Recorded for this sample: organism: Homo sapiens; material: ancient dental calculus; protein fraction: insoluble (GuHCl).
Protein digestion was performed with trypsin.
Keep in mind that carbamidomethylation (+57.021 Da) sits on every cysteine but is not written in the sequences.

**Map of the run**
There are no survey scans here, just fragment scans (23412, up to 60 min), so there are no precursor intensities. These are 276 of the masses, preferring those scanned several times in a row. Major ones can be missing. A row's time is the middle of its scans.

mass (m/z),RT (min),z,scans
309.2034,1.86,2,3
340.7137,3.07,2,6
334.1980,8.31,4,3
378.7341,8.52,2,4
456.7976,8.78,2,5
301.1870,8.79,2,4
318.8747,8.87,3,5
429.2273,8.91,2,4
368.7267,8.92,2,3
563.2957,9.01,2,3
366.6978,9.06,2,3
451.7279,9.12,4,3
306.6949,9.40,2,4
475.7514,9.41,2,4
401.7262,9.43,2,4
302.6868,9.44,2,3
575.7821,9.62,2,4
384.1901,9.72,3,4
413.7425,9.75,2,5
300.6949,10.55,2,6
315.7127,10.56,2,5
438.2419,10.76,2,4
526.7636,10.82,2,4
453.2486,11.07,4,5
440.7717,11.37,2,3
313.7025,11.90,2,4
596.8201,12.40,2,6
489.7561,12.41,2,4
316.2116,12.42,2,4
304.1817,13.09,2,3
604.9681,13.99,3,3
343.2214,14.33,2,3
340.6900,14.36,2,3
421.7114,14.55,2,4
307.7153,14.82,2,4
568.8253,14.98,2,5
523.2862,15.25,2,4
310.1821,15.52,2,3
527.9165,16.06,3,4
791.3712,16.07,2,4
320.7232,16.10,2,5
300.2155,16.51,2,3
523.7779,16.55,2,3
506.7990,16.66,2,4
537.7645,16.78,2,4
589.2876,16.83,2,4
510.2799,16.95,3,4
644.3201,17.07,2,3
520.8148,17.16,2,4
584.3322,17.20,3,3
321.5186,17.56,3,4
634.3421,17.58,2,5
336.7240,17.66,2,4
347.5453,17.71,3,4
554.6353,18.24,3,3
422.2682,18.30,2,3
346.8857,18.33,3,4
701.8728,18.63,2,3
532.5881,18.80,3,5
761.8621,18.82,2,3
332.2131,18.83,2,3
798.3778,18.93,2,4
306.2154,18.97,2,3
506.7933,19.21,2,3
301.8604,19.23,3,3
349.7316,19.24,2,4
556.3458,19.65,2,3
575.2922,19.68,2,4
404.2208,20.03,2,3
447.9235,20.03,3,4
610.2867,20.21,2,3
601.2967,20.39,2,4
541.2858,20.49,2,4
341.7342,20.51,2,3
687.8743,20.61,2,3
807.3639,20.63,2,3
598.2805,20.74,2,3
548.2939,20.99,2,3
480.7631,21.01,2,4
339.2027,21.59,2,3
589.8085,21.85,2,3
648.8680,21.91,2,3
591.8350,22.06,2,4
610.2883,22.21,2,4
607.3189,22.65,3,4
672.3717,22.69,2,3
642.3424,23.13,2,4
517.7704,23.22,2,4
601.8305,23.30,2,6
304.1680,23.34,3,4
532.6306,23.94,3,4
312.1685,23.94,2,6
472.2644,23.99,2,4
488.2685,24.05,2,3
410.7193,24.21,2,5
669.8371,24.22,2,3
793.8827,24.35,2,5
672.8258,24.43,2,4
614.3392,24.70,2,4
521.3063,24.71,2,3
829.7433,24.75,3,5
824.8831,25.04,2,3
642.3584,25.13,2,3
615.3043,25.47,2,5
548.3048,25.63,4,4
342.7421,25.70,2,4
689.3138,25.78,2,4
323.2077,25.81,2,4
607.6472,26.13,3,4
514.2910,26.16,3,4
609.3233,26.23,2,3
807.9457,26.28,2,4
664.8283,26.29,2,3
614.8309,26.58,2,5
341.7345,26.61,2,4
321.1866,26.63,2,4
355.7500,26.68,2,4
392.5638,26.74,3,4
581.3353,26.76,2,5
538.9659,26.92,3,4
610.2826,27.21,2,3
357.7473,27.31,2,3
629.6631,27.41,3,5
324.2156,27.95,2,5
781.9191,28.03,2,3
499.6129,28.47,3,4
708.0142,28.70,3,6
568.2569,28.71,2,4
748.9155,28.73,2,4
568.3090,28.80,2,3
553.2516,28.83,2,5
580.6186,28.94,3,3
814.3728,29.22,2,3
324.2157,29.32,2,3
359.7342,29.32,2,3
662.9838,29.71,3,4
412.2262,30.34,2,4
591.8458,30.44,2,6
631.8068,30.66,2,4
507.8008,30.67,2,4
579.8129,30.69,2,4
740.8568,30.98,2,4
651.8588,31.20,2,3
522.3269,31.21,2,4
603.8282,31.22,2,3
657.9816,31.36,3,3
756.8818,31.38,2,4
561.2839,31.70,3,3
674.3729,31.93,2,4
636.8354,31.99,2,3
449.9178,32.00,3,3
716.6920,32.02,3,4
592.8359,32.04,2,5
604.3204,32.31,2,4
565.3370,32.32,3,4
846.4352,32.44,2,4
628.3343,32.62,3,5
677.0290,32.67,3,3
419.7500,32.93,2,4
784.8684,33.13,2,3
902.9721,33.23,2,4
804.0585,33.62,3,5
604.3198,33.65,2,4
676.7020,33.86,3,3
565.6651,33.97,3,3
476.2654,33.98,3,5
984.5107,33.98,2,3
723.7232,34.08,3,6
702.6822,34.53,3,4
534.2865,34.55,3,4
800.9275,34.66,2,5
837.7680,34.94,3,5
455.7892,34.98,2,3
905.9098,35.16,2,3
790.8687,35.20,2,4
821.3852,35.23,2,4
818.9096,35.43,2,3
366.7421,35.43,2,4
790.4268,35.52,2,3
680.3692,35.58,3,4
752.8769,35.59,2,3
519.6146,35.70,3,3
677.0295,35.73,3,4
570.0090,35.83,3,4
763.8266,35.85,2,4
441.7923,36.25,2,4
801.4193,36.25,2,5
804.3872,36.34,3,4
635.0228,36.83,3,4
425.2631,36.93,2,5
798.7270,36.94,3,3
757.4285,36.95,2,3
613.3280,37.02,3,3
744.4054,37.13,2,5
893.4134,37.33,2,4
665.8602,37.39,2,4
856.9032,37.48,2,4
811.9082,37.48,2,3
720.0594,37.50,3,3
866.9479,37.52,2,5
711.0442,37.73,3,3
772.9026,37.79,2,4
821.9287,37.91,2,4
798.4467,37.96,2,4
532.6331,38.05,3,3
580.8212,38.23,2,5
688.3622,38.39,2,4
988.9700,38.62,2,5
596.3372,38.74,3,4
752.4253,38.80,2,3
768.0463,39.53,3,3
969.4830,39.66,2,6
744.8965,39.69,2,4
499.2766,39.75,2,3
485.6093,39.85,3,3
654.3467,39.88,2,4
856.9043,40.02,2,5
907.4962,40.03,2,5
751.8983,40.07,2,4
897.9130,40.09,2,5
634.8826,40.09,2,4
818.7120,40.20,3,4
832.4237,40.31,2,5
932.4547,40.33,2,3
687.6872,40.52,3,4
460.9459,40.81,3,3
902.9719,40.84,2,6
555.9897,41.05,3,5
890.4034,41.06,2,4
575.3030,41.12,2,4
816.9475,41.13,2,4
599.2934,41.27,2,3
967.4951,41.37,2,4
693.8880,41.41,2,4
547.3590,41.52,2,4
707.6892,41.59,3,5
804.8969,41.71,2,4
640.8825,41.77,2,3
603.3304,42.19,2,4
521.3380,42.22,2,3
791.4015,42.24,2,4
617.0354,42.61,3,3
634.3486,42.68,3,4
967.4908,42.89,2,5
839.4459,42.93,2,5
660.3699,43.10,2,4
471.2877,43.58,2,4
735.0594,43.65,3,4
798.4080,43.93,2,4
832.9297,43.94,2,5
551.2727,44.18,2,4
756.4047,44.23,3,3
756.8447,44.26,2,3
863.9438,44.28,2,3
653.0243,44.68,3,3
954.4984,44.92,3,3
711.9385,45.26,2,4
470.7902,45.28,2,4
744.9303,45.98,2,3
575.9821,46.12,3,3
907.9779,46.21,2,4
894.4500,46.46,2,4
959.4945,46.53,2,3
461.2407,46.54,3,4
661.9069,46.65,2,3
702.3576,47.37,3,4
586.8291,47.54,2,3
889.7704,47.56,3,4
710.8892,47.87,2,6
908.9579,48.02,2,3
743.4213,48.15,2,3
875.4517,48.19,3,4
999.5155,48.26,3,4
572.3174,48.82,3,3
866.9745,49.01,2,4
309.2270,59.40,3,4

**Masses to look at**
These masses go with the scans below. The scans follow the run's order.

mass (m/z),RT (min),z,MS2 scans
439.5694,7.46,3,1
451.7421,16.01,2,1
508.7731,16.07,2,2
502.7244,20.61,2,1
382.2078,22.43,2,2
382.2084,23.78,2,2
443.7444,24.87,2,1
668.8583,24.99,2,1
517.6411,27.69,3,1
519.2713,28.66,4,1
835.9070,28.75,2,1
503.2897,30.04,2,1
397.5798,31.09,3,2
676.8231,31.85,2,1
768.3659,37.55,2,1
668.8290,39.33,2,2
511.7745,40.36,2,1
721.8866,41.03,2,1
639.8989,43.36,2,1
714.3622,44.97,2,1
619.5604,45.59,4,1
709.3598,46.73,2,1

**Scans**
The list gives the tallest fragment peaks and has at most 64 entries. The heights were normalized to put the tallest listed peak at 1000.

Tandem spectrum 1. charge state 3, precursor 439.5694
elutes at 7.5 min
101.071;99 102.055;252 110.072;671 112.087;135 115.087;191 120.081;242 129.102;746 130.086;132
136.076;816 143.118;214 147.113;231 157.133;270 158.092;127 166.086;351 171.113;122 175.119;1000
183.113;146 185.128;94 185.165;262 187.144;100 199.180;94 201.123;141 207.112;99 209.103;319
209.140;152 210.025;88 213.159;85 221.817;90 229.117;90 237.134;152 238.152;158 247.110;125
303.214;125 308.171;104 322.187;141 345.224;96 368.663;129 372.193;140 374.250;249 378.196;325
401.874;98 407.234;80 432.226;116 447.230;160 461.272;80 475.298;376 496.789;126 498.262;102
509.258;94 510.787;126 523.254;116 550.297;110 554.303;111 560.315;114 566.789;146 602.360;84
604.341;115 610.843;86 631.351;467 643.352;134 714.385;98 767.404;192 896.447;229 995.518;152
Suggested sequence: IAHVEYETAKR (0.99)
Peak assignments: 102.06 = immonium E, 110.07 = immonium H, 112.09 = immonium R-NH3, 136.08 = immonium Y, 157.13 = a2, 158.09 = y1-NH3, 175.12 = y1, 185.13 = b2, 201.12 = internal VE-CO, 209.10 = internal AH, 209.14 = internal HV-CO, 229.12 = internal VE, 237.13 = internal HV, 238.15 = y4 2+, 303.21 = y2, 308.17 = internal AHV, 322.19 = b3, 374.25 = y3, 378.20 = y9 3+, 401.87 = y10 3+, 475.30 = y4, 498.26 = y8 2+, 550.30 = b5, 566.79 = y9 2+, 604.34 = y5, 767.40 = y6, 896.45 = y7, 995.52 = y8

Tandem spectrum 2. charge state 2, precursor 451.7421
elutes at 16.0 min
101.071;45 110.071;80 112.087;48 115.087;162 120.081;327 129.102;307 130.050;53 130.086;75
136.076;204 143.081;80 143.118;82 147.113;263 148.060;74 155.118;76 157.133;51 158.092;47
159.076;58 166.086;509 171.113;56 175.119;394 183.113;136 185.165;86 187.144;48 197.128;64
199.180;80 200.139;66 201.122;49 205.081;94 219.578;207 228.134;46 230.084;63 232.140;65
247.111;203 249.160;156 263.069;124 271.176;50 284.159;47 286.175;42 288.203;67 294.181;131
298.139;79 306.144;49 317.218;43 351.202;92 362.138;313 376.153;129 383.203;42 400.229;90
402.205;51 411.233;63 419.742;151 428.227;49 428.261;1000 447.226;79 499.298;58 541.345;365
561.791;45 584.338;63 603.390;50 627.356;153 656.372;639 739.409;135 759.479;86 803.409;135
Suggested sequence: VM[Oxidation]DIPVGR (0.99)
Peak assignments: 112.09 = immonium R-NH3, 158.09 = y1-NH3, 175.12 = y1, 183.11 = b2-CH4SO, 232.14 = y2, 247.11 = b2, 271.18 = y5 2+, 298.14 = b3-CH4SO, 362.14 = b3, 376.15 = internal M[Oxidation]DI, 402.21 = y7 2+, 411.23 = y4-NH3, 419.74 = parent-CH4SO 2+, 428.26 = y4, 541.35 = y5, 656.37 = y6, 739.41 = y7-CH4SO, 803.41 = y7

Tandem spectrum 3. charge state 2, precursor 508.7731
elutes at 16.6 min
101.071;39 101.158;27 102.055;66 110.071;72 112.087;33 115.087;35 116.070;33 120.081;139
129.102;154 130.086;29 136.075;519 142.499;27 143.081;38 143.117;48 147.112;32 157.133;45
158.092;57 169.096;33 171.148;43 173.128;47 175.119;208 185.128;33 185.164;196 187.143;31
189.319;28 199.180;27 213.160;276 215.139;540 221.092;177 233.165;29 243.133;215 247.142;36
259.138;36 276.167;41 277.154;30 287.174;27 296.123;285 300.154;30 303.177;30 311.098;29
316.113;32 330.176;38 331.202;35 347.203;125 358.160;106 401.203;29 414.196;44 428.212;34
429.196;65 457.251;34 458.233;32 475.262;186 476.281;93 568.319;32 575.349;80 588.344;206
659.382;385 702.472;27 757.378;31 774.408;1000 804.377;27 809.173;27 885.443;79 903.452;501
Suggested sequence: IEDALQATR (0.99)
Peak assignments: 101.07 = immonium Q, 102.06 = immonium E, 112.09 = immonium R-NH3, 157.13 = internal AL-CO, 158.09 = y1-NH3, 175.12 = y1, 185.13 = internal AL, 215.14 = a2, 243.13 = b2, 259.14 = y2-NH3, 276.17 = y2, 300.15 = internal DAL, 316.11 = internal EDA, 330.18 = y3-NH3, 347.20 = y3, 358.16 = b3, 401.20 = a4, 428.21 = internal DALQ, 429.20 = b4, 457.25 = y4-H2O, 458.23 = y4-NH3, 475.26 = y4, 588.34 = y5, 659.38 = y6, 757.38 = y7-NH3, 774.41 = y7, 885.44 = y8-H2O, 903.45 = y8

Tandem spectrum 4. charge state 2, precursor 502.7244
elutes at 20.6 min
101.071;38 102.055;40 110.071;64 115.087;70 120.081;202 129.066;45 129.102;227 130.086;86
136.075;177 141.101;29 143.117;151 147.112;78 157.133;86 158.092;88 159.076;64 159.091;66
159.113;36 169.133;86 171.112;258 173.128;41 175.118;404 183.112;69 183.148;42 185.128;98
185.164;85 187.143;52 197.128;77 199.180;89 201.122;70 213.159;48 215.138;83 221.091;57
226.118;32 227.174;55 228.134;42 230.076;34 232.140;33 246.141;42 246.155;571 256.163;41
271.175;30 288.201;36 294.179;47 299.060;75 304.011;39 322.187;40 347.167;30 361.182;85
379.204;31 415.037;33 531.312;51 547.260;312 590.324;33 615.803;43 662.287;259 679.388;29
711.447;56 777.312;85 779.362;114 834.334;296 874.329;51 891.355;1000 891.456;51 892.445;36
Suggested sequence: LGGDDWDAR (0.99)
Peak assignments: 143.12 = a2, 158.09 = y1-NH3, 159.09 = immonium W, 171.11 = b2, 175.12 = y1, 228.13 = b3, 230.08 = internal GGD, 246.16 = y2, 361.18 = y3, 547.26 = y4, 662.29 = y5, 777.31 = y6, 834.33 = y7, 874.33 = y8-NH3, 891.36 = y8

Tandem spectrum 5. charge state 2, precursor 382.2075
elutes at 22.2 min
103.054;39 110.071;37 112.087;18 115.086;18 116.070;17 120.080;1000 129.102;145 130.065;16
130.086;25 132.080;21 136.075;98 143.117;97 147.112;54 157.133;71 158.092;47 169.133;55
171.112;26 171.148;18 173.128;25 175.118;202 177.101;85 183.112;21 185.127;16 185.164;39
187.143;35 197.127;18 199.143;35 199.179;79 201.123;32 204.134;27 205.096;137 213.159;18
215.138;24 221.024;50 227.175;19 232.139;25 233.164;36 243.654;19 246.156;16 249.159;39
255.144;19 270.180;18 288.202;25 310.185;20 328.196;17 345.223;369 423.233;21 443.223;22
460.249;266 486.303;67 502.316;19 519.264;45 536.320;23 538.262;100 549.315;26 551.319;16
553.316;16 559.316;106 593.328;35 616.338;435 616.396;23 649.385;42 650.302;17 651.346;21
Suggested sequence: FGVN[Deamidated]GIR (0.99)
Peak assignments: 112.09 = immonium R-NH3, 120.08 = immonium F, 143.12 = internal GI-CO, 158.09 = y1-NH3, 171.11 = internal GI, 175.12 = y1, 177.10 = a2, 205.10 = b2, 288.20 = y2, 328.20 = y3-NH3, 345.22 = y3, 443.22 = y4-NH3, 460.25 = y4, 559.32 = y5, 616.34 = y6

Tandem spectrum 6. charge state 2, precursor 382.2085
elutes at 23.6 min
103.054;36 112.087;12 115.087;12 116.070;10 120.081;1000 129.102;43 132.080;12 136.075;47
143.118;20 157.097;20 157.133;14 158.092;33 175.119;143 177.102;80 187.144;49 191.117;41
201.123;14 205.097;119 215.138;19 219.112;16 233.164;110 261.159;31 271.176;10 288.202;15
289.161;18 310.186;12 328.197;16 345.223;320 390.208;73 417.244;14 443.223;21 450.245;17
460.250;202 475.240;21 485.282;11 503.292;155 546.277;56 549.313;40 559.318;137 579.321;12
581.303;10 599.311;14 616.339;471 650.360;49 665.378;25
Same precursor as scan 5. The peaks in common include scan 5's b2, y1, y2, y3, y4, y5 and y6.
Suggested sequence: FGVN[Deamidated]GIR (0.99)
Peak assignments: 112.09 = immonium R-NH3, 120.08 = immonium F, 129.10 = internal GV-CO, 157.10 = internal GV, 158.09 = y1-NH3, 175.12 = y1, 177.10 = a2, 205.10 = b2, 271.18 = y2-NH3, 288.20 = y2, 328.20 = y3-NH3, 345.22 = y3, 443.22 = y4-NH3, 460.25 = y4, 559.32 = y5, 599.31 = y6-NH3, 616.34 = y6

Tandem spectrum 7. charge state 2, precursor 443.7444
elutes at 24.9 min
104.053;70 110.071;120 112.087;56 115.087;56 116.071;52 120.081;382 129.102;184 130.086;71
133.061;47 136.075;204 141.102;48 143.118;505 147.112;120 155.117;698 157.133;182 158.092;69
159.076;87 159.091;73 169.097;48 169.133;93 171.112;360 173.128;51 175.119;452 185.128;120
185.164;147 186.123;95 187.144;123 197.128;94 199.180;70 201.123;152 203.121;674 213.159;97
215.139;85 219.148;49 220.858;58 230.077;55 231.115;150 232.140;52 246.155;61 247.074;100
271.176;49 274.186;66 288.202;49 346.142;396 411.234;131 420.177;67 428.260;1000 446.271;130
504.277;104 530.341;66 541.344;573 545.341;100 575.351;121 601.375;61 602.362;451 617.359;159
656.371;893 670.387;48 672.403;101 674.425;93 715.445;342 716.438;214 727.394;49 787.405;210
Compared with scan 2, this peptide measures about 16.00 Da lighter. Recurring here: scan 2's y1, y2, y4, y5, y5 2+ and y6. Shifted by that mass: scan 2's b2 to 231.12, b3 to 346.14, y7 to 787.41.
Suggested sequence: VMDIPVGR (0.99)
Peak assignments: 104.05 = immonium M, 112.09 = immonium R-NH3, 158.09 = y1-NH3, 169.13 = internal PV-CO, 175.12 = y1, 197.13 = internal PV, 203.12 = a2, 231.12 = b2, 232.14 = y2, 247.07 = internal MD, 271.18 = y5 2+, 346.14 = b3, 411.23 = y4-NH3, 428.26 = y4, 541.34 = y5, 656.37 = y6, 787.41 = y7

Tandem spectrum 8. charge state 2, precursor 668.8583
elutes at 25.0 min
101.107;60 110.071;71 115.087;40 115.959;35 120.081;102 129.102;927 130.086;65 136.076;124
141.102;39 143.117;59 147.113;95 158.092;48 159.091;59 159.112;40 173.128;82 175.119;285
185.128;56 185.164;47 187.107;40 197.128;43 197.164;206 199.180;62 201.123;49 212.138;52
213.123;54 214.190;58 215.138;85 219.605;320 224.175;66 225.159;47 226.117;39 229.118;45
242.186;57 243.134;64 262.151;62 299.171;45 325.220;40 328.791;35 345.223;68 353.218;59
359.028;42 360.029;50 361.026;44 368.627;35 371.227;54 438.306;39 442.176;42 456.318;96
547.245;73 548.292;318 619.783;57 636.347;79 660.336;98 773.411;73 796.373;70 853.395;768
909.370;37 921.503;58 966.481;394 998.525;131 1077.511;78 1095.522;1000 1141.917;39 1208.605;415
Suggested sequence: KIEIGCYQGLR (0.99)
Peak assignments: 101.11 = a1, 136.08 = immonium Y, 158.09 = y1-NH3, 175.12 = y1, 214.19 = a2, 215.14 = internal IE-CO, 224.18 = b2-H2O, 225.16 = b2-NH3, 242.19 = b2, 243.13 = internal IE, 299.17 = internal QGL, 345.22 = y3, 353.22 = b3-H2O, 371.23 = b3, 636.35 = y5, 660.34 = parent-NH3 2+, 796.37 = y6, 853.40 = y7, 966.48 = y8, 1077.51 = y9-H2O, 1095.52 = y9, 1208.61 = y10

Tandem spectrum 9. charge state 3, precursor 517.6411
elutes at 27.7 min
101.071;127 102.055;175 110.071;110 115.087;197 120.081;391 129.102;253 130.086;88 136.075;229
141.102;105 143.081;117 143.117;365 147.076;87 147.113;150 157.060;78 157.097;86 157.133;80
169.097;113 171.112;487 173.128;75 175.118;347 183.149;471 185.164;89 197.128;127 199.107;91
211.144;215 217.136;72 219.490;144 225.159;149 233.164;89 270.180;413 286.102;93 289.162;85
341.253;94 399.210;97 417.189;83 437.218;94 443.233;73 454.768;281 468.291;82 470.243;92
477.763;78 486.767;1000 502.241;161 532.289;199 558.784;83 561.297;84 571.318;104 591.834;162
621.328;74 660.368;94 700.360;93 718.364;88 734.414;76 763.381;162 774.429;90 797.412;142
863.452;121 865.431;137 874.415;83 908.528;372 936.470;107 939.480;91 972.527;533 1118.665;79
Suggested sequence: IGVVPIPTNKPM[Oxidation]IR (0.99)
Peak assignments: 143.12 = a2, 171.11 = b2, 175.12 = y1, 270.18 = b3, 454.77 = y8-CH4SO 2+, 468.29 = y4-CH4SO, 477.76 = y8-H2O 2+, 486.77 = y8 2+, 532.29 = y4, 591.83 = y10 2+, 774.43 = y6, 908.53 = y8-CH4SO, 972.53 = y8, 1118.67 = y10-CH4SO

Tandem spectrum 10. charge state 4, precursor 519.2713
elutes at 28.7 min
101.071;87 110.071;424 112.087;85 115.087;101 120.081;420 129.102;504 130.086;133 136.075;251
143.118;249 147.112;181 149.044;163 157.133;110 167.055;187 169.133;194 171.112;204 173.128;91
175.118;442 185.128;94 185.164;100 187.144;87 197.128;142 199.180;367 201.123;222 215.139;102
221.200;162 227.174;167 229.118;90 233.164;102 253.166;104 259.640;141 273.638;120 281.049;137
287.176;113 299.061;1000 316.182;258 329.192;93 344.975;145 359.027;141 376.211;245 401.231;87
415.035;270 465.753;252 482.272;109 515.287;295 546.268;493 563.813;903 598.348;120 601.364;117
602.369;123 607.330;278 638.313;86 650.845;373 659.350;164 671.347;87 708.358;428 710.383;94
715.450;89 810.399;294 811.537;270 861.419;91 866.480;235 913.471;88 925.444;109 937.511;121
Suggested sequence: LRM[Oxidation]ELDSSPVEIDELRR (0.99)
Peak assignments: 112.09 = immonium R-NH3, 175.12 = y1, 253.17 = b2-NH3, 273.64 = b4 2+, 287.18 = y4 2+, 376.21 = y9 3+, 401.23 = y6 2+, 465.75 = y7 2+, 482.27 = b4-CH4SO, 515.29 = y8 2+, 546.27 = b4, 563.81 = y9 2+, 607.33 = y10 2+, 650.85 = y11 2+, 659.35 = b5, 671.35 = y5-NH3, 708.36 = y12 2+, 710.38 = b6-CH4SO, 861.42 = b7, 913.47 = y7-NH3

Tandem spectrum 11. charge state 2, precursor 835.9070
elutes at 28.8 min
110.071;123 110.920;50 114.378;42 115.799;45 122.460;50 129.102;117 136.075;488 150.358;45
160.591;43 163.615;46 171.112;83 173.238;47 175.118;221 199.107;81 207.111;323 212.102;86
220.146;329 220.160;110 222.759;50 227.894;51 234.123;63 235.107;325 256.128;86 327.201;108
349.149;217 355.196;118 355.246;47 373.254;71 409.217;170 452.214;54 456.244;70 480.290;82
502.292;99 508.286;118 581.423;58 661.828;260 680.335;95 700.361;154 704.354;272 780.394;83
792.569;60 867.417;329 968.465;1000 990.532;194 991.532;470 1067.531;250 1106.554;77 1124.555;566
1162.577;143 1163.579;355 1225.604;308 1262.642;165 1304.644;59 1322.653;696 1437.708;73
Suggested sequence: YANPTGVTYSDEVVR (0.99)
Peak assignments: 136.08 = immonium Y, 171.11 = internal PT-CO, 175.12 = y1, 199.11 = internal PT, 207.11 = a2, 212.10 = internal NP, 235.11 = b2, 256.13 = internal PTG, 349.15 = b3, 355.20 = internal PTGV, 355.25 = y3-H2O, 373.25 = y3, 456.24 = internal PTGVT, 502.29 = y4, 661.83 = y12 2+, 704.35 = y6, 867.42 = y7, 968.47 = y8, 1067.53 = y9, 1124.56 = y10, 1225.60 = y11, 1304.64 = y12-H2O, 1322.65 = y12

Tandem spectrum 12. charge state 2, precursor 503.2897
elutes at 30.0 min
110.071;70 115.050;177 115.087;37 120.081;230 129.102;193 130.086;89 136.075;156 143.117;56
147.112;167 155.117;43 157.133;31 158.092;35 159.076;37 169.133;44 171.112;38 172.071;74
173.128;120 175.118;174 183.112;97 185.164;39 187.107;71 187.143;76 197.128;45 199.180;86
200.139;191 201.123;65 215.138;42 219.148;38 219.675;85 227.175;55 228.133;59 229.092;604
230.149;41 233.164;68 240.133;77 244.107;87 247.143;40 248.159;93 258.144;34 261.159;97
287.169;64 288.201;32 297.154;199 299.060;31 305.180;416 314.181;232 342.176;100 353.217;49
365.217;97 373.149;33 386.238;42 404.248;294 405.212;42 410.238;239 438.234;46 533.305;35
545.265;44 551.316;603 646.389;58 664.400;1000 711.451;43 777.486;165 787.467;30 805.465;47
Suggested sequence: GGNILFVGTK (0.99)
Peak assignments: 115.05 = b2, 120.08 = immonium F, 129.10 = y1-H2O, 130.09 = y1-NH3, 147.11 = y1, 159.08 = internal GT, 172.07 = internal GN, 199.18 = internal IL-CO, 200.14 = internal NI-CO, 219.15 = internal FV-CO, 227.18 = internal IL, 228.13 = internal NI, 229.09 = b3, 230.15 = y2-H2O, 233.16 = internal LF-CO, 240.13 = internal VGT-H2O, 247.14 = internal FV, 248.16 = y2, 258.14 = internal VGT, 261.16 = internal LF, 287.17 = y3-H2O, 305.18 = y3, 314.18 = a4, 342.18 = b4, 386.24 = y4-H2O, 404.25 = y4, 405.21 = internal FVGT, 438.23 = b5-NH3, 533.31 = y5-H2O, 551.32 = y5, 646.39 = y6-H2O, 664.40 = y6, 777.49 = y7

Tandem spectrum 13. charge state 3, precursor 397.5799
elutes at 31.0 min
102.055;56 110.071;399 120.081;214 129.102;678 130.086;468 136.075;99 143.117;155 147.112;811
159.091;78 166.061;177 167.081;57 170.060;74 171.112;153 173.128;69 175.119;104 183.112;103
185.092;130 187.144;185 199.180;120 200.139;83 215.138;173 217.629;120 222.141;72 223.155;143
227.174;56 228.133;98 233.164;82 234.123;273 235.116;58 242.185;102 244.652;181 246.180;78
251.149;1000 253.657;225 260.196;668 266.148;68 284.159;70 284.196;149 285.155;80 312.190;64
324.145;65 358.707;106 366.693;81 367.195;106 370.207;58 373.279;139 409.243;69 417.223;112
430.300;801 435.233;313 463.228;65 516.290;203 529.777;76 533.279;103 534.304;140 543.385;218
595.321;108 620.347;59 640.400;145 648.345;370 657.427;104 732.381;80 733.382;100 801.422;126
Suggested sequence: LHPSVNLGILK (0.99)
Peak assignments: 110.07 = immonium H, 129.10 = y1-H2O, 130.09 = y1-NH3, 143.12 = internal LG-CO, 147.11 = y1, 167.08 = internal PS-H2O, 171.11 = internal LG, 185.09 = internal PS, 187.14 = y3 2+, 199.18 = internal IL-CO, 200.14 = internal NL-CO, 223.16 = a2, 227.17 = internal IL, 228.13 = internal NL, 235.12 = internal HP, 242.19 = y2-H2O, 251.15 = b2, 260.20 = y2, 266.15 = internal PSV-H2O, 284.16 = internal PSV, 284.20 = internal LGI, 285.16 = internal NLG, 373.28 = y3, 417.22 = b4-H2O, 430.30 = y4, 435.23 = b4, 516.29 = b5-H2O, 534.30 = b5, 543.39 = y5, 620.35 = a6, 640.40 = y6-NH3, 648.35 = b6, 657.43 = y6, 801.42 = b8-NH3

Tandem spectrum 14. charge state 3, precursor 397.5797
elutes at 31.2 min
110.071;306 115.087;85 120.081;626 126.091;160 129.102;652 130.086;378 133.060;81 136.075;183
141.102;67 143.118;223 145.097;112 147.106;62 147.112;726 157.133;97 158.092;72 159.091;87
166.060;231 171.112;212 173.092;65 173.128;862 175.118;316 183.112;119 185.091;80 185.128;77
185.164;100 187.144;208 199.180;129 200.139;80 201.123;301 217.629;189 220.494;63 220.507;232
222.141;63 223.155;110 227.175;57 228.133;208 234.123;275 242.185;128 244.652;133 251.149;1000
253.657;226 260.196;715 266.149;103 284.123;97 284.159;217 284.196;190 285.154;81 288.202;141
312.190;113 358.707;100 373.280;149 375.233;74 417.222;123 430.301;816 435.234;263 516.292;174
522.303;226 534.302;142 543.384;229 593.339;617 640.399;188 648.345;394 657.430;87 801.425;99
Same precursor as scan 13 and at about the same time. The peaks in common include scan 13's b6, y1, y2, y3, y3 2+, y4, y5 and y6.
Suggested sequence: LHPSVNLGILK (0.99)
Peak assignments: 110.07 = immonium H, 129.10 = y1-H2O, 130.09 = y1-NH3, 143.12 = internal LG-CO, 147.11 = y1, 171.11 = internal LG, 185.09 = internal PS, 187.14 = y3 2+, 199.18 = internal IL-CO, 200.14 = internal NL-CO, 223.16 = a2, 227.18 = internal IL, 228.13 = internal NL, 242.19 = y2-H2O, 251.15 = b2, 260.20 = y2, 266.15 = internal PSV-H2O, 284.16 = internal PSV, 284.20 = internal LGI, 285.15 = internal NLG, 373.28 = y3, 417.22 = b4-H2O, 430.30 = y4, 435.23 = b4, 516.29 = b5-H2O, 534.30 = b5, 543.38 = y5, 640.40 = y6-NH3, 648.35 = b6, 657.43 = y6, 801.43 = b8-NH3

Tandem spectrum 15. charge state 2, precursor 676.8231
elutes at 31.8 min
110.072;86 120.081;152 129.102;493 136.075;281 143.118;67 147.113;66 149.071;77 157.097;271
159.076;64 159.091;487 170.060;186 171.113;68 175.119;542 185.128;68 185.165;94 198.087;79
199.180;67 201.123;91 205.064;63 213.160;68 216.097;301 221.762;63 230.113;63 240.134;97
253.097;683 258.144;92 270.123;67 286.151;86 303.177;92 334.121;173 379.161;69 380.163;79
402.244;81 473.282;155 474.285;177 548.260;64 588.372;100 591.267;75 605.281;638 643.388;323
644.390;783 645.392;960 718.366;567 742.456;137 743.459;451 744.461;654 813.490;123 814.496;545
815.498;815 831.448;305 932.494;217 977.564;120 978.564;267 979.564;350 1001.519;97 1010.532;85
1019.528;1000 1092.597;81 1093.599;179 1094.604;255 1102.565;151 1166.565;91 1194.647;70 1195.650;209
Suggested sequence: WM[Oxidation]STLLGCAAAR (0.90)
Peak assignments: 159.09 = immonium W, 175.12 = y1, 270.12 = b2-CH4SO, 334.12 = b2, 548.26 = y5, 605.28 = y6, 718.37 = y7, 831.45 = y8, 932.49 = y9, 1001.52 = y10-H2O, 1019.53 = y10, 1102.57 = y11-CH4SO, 1166.57 = y11

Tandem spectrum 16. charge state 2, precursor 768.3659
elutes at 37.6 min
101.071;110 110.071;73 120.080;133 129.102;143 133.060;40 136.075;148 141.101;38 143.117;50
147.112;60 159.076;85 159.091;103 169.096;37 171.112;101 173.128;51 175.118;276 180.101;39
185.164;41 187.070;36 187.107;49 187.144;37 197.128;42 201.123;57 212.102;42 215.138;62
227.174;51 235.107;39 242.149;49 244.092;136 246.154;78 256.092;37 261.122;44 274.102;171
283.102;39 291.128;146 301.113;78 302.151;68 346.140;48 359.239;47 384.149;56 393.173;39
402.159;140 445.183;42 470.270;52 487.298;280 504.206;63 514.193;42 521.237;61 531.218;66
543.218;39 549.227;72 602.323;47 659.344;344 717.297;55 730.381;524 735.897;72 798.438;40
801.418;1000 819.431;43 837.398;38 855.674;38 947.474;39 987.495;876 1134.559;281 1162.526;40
Suggested sequence: TGDQFWAAGDQLAR (0.99)
Peak assignments: 101.07 = immonium Q, 120.08 = immonium F, 159.08 = b2, 159.09 = immonium W, 175.12 = y1, 242.15 = internal QL, 244.09 = internal DQ, 246.15 = y2, 256.09 = b3-H2O, 274.10 = b3, 301.11 = internal GDQ, 359.24 = y3, 384.15 = b4-H2O, 402.16 = b4, 470.27 = y4-NH3, 487.30 = y4, 531.22 = b5-H2O, 549.23 = b5, 602.32 = y5, 659.34 = y6, 717.30 = b6-H2O, 730.38 = y7, 801.42 = y8, 987.50 = y9, 1134.56 = y10

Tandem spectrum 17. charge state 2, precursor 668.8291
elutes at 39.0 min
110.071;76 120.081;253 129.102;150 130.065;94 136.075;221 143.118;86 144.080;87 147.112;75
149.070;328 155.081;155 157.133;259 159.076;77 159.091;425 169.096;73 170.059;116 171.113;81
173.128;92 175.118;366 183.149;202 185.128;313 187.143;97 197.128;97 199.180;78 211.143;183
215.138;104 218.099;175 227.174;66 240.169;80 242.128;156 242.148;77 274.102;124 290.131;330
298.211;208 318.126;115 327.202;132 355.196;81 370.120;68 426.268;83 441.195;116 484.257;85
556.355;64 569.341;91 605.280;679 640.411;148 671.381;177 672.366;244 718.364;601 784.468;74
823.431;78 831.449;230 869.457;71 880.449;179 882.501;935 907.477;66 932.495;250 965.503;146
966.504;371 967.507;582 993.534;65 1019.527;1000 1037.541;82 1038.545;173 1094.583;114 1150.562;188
Relative to scan 15, this peptide measures about 15.99 Da lighter. Shared peaks include scan 15's y1, y6, y7, y8, y9 and y10. Moved by the same mass: that scan's b2 to 318.13, y11 to 1150.56.
Suggested sequence: WMSTLLGCAAAR (0.99)
Peak assignments: 159.09 = immonium W, 175.12 = y1, 290.13 = a2, 318.13 = b2, 605.28 = y6, 718.36 = y7, 831.45 = y8, 932.50 = y9, 1019.53 = y10, 1150.56 = y11

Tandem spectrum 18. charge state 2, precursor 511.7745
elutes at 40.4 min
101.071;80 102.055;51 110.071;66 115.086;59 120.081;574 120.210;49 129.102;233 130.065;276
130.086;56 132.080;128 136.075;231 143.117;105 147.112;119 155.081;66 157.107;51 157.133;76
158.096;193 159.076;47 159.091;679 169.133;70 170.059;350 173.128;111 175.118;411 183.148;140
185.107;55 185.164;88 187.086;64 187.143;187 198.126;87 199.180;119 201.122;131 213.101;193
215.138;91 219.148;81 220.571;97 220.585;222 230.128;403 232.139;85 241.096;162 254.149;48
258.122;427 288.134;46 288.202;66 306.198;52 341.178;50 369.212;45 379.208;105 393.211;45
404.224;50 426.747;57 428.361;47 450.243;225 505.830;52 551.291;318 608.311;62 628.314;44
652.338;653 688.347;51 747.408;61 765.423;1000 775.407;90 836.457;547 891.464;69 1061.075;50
Suggested sequence: WALTTAFGR (0.99)
Peak assignments: 120.08 = immonium F, 157.11 = y1-H2O, 159.09 = immonium W, 175.12 = y1, 187.14 = internal LT-CO, 215.14 = internal LT, 230.13 = a2, 232.14 = y2, 258.12 = b2, 379.21 = y3, 450.24 = y4, 551.29 = y5, 652.34 = y6, 747.41 = y7-H2O, 765.42 = y7, 836.46 = y8

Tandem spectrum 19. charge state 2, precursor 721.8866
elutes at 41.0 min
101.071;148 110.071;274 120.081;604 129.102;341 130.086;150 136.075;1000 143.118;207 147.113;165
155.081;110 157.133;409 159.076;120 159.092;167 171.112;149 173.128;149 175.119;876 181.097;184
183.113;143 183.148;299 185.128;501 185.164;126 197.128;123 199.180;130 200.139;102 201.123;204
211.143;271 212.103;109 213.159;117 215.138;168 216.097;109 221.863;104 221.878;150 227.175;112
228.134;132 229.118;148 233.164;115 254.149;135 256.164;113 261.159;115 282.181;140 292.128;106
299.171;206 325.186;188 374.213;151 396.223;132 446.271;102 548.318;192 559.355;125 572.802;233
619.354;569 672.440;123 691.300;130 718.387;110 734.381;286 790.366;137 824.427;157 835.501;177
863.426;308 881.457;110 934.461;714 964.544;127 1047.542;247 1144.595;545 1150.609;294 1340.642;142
Suggested sequence: LANPLAEDAPYLR (0.99)
Peak assignments: 136.08 = immonium Y, 157.13 = a2, 175.12 = y1, 183.15 = internal PL-CO, 185.13 = b2, 211.14 = internal PL, 212.10 = internal NP, 282.18 = internal PLA, 299.17 = b3, 325.19 = internal NPL, 396.22 = b4, 548.32 = y4, 572.80 = y10 2+, 619.35 = y5, 734.38 = y6, 863.43 = y7, 934.46 = y8, 1047.54 = y9, 1144.60 = y10

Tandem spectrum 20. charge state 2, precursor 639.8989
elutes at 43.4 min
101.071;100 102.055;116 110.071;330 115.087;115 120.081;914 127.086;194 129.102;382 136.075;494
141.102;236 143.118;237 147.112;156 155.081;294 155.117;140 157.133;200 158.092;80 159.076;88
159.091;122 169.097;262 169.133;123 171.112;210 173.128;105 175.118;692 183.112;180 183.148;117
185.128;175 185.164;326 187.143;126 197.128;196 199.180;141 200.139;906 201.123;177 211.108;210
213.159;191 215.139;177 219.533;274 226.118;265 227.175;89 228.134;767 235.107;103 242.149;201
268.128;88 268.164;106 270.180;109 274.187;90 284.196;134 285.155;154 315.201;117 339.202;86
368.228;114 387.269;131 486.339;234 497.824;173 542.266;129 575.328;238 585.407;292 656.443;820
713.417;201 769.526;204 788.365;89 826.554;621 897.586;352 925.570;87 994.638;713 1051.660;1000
Suggested sequence: NLGPAGLAVVIVR (0.99)
Peak assignments: 127.09 = internal GP-CO, 141.10 = internal PA-CO, 143.12 = internal LG-CO, 155.08 = internal GP, 157.13 = internal LA-CO, 158.09 = y1-NH3, 169.10 = internal PA, 171.11 = internal LG, 175.12 = y1, 185.13 = internal LA, 185.16 = internal VI-CO, 200.14 = a2, 211.11 = b2-NH3, 213.16 = internal VI, 226.12 = internal GPA, 228.13 = b2, 242.15 = internal AGL, 268.13 = b3-NH3, 268.16 = internal LGP, 270.18 = internal AVV, 274.19 = y2, 284.20 = internal LAV, 285.16 = b3, 339.20 = internal LGPA, 387.27 = y3, 486.34 = y4, 497.82 = y10 2+, 585.41 = y5, 656.44 = y6, 769.53 = y7, 826.55 = y8, 897.59 = y9, 994.64 = y10, 1051.66 = y11

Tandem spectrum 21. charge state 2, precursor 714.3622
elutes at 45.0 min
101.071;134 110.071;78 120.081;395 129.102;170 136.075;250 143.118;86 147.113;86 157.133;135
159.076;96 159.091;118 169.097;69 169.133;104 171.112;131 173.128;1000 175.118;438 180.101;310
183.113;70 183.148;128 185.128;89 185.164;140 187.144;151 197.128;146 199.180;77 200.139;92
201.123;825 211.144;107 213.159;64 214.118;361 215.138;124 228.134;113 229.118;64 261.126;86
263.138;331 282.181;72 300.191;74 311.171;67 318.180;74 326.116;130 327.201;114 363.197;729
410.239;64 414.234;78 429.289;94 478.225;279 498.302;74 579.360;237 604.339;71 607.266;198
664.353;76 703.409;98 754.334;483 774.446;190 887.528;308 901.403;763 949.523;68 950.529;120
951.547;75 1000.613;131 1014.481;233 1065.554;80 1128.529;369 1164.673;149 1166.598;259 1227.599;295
Suggested sequence: TVVNLFFEDSTR (0.99)
Peak assignments: 120.08 = immonium F, 173.13 = a2, 175.12 = y1, 183.11 = b2-H2O, 200.14 = internal NL-CO, 201.12 = b2, 214.12 = internal VN, 228.13 = internal NL, 282.18 = b3-H2O, 300.19 = b3, 327.20 = internal VNL, 363.20 = y3, 414.23 = b4, 478.23 = y4, 607.27 = y5, 754.33 = y6, 901.40 = y7, 1014.48 = y8, 1128.53 = y9, 1227.60 = y10

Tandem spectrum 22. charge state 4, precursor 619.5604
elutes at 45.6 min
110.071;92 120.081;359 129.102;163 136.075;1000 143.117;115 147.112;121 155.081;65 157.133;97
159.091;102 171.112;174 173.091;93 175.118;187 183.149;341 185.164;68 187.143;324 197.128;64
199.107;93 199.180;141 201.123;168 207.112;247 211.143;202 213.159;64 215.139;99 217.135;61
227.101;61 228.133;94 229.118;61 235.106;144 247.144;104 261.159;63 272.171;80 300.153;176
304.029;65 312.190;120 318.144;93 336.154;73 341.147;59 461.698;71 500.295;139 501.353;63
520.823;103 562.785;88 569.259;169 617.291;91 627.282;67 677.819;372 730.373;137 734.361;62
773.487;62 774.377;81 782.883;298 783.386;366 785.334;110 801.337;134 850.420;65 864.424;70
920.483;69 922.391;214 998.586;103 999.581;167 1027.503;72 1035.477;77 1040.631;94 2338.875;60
Suggested sequence: AYTIADLYPITFALHTDHCPR (0.99)
Peak assignments: 110.07 = immonium H, 120.08 = immonium F, 136.08 = immonium Y, 175.12 = y1, 183.15 = internal PI-CO, 187.14 = internal TI-CO, 197.13 = internal TI-H2O, 201.12 = internal DL-CO, 207.11 = a2, 211.14 = internal PI, 215.14 = internal TI, 229.12 = internal DL, 235.11 = b2, 272.17 = y2, 300.15 = internal IAD, 312.19 = internal PIT, 318.14 = b3-H2O, 336.15 = b3, 461.70 = y7 2+, 569.26 = y4, 617.29 = b6-H2O, 677.82 = y11 2+, 730.37 = b7-H2O, 734.36 = y12 2+, 774.38 = y13-NH3 2+, 782.88 = y13 2+, 783.39 = y13 2+ M+1, 785.33 = y6, 864.42 = y14 2+, 922.39 = y7, 1035.48 = y8

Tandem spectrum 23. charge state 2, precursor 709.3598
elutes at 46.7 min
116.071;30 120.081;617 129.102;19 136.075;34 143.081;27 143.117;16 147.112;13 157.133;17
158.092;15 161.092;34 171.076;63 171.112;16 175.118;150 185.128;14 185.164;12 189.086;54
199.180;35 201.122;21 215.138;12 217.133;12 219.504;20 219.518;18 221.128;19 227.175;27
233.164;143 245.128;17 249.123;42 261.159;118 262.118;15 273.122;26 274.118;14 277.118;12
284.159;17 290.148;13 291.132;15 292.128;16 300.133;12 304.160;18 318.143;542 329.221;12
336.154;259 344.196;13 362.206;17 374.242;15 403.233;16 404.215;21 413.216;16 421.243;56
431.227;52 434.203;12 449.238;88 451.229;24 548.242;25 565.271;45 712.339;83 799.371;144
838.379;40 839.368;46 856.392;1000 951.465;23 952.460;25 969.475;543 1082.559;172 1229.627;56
Suggested sequence: STFLLGSFNFER (0.99)
Peak assignments: 120.08 = immonium F, 143.12 = internal LG-CO, 158.09 = y1-NH3, 161.09 = a2, 171.08 = b2-H2O, 171.11 = internal LG, 175.12 = y1, 189.09 = b2, 199.18 = internal LL-CO, 221.13 = internal TF-CO, 227.18 = internal LL, 233.16 = internal FL-CO, 249.12 = internal TF, 261.16 = internal FL, 262.12 = internal FN, 274.12 = internal GSF-H2O, 277.12 = internal FE, 292.13 = internal GSF, 304.16 = y2, 318.14 = b3-H2O, 336.15 = b3, 344.20 = internal TFL-H2O, 362.21 = internal TFL, 374.24 = internal FLL, 421.24 = a4, 431.23 = b4-H2O, 434.20 = y3-NH3, 449.24 = b4, 451.23 = y3, 548.24 = y4-NH3, 565.27 = y4, 712.34 = y5, 799.37 = y6, 838.38 = y7-H2O, 839.37 = y7-NH3, 856.39 = y7, 951.47 = y8-H2O, 952.46 = y8-H2O M+1, 969.48 = y8, 1082.56 = y9, 1229.63 = y10

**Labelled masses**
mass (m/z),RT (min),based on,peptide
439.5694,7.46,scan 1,IAHVEYETAKR
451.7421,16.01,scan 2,VM[Oxidation]DIPVGR
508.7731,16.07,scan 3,IEDALQATR
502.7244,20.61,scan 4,LGGDDWDAR
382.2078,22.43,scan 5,FGVN[Deamidated]GIR
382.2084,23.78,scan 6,FGVN[Deamidated]GIR
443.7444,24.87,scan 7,VMDIPVGR
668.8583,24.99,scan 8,KIEIGCYQGLR
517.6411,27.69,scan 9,IGVVPIPTNKPM[Oxidation]IR
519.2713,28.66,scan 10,LRM[Oxidation]ELDSSPVEIDELRR
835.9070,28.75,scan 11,YANPTGVTYSDEVVR
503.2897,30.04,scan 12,GGNILFVGTK
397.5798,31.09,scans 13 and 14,LHPSVNLGILK
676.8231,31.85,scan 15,WM[Oxidation]STLLGCAAAR
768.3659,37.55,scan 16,TGDQFWAAGDQLAR
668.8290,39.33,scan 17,WMSTLLGCAAAR
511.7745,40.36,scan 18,WALTTAFGR
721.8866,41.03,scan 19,LANPLAEDAPYLR
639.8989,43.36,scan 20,NLGPAGLAVVIVR
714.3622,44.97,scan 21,TVVNLFFEDSTR
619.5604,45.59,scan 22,AYTIADLYPITFALHTDHCPR
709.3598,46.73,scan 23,STFLLGSFNFER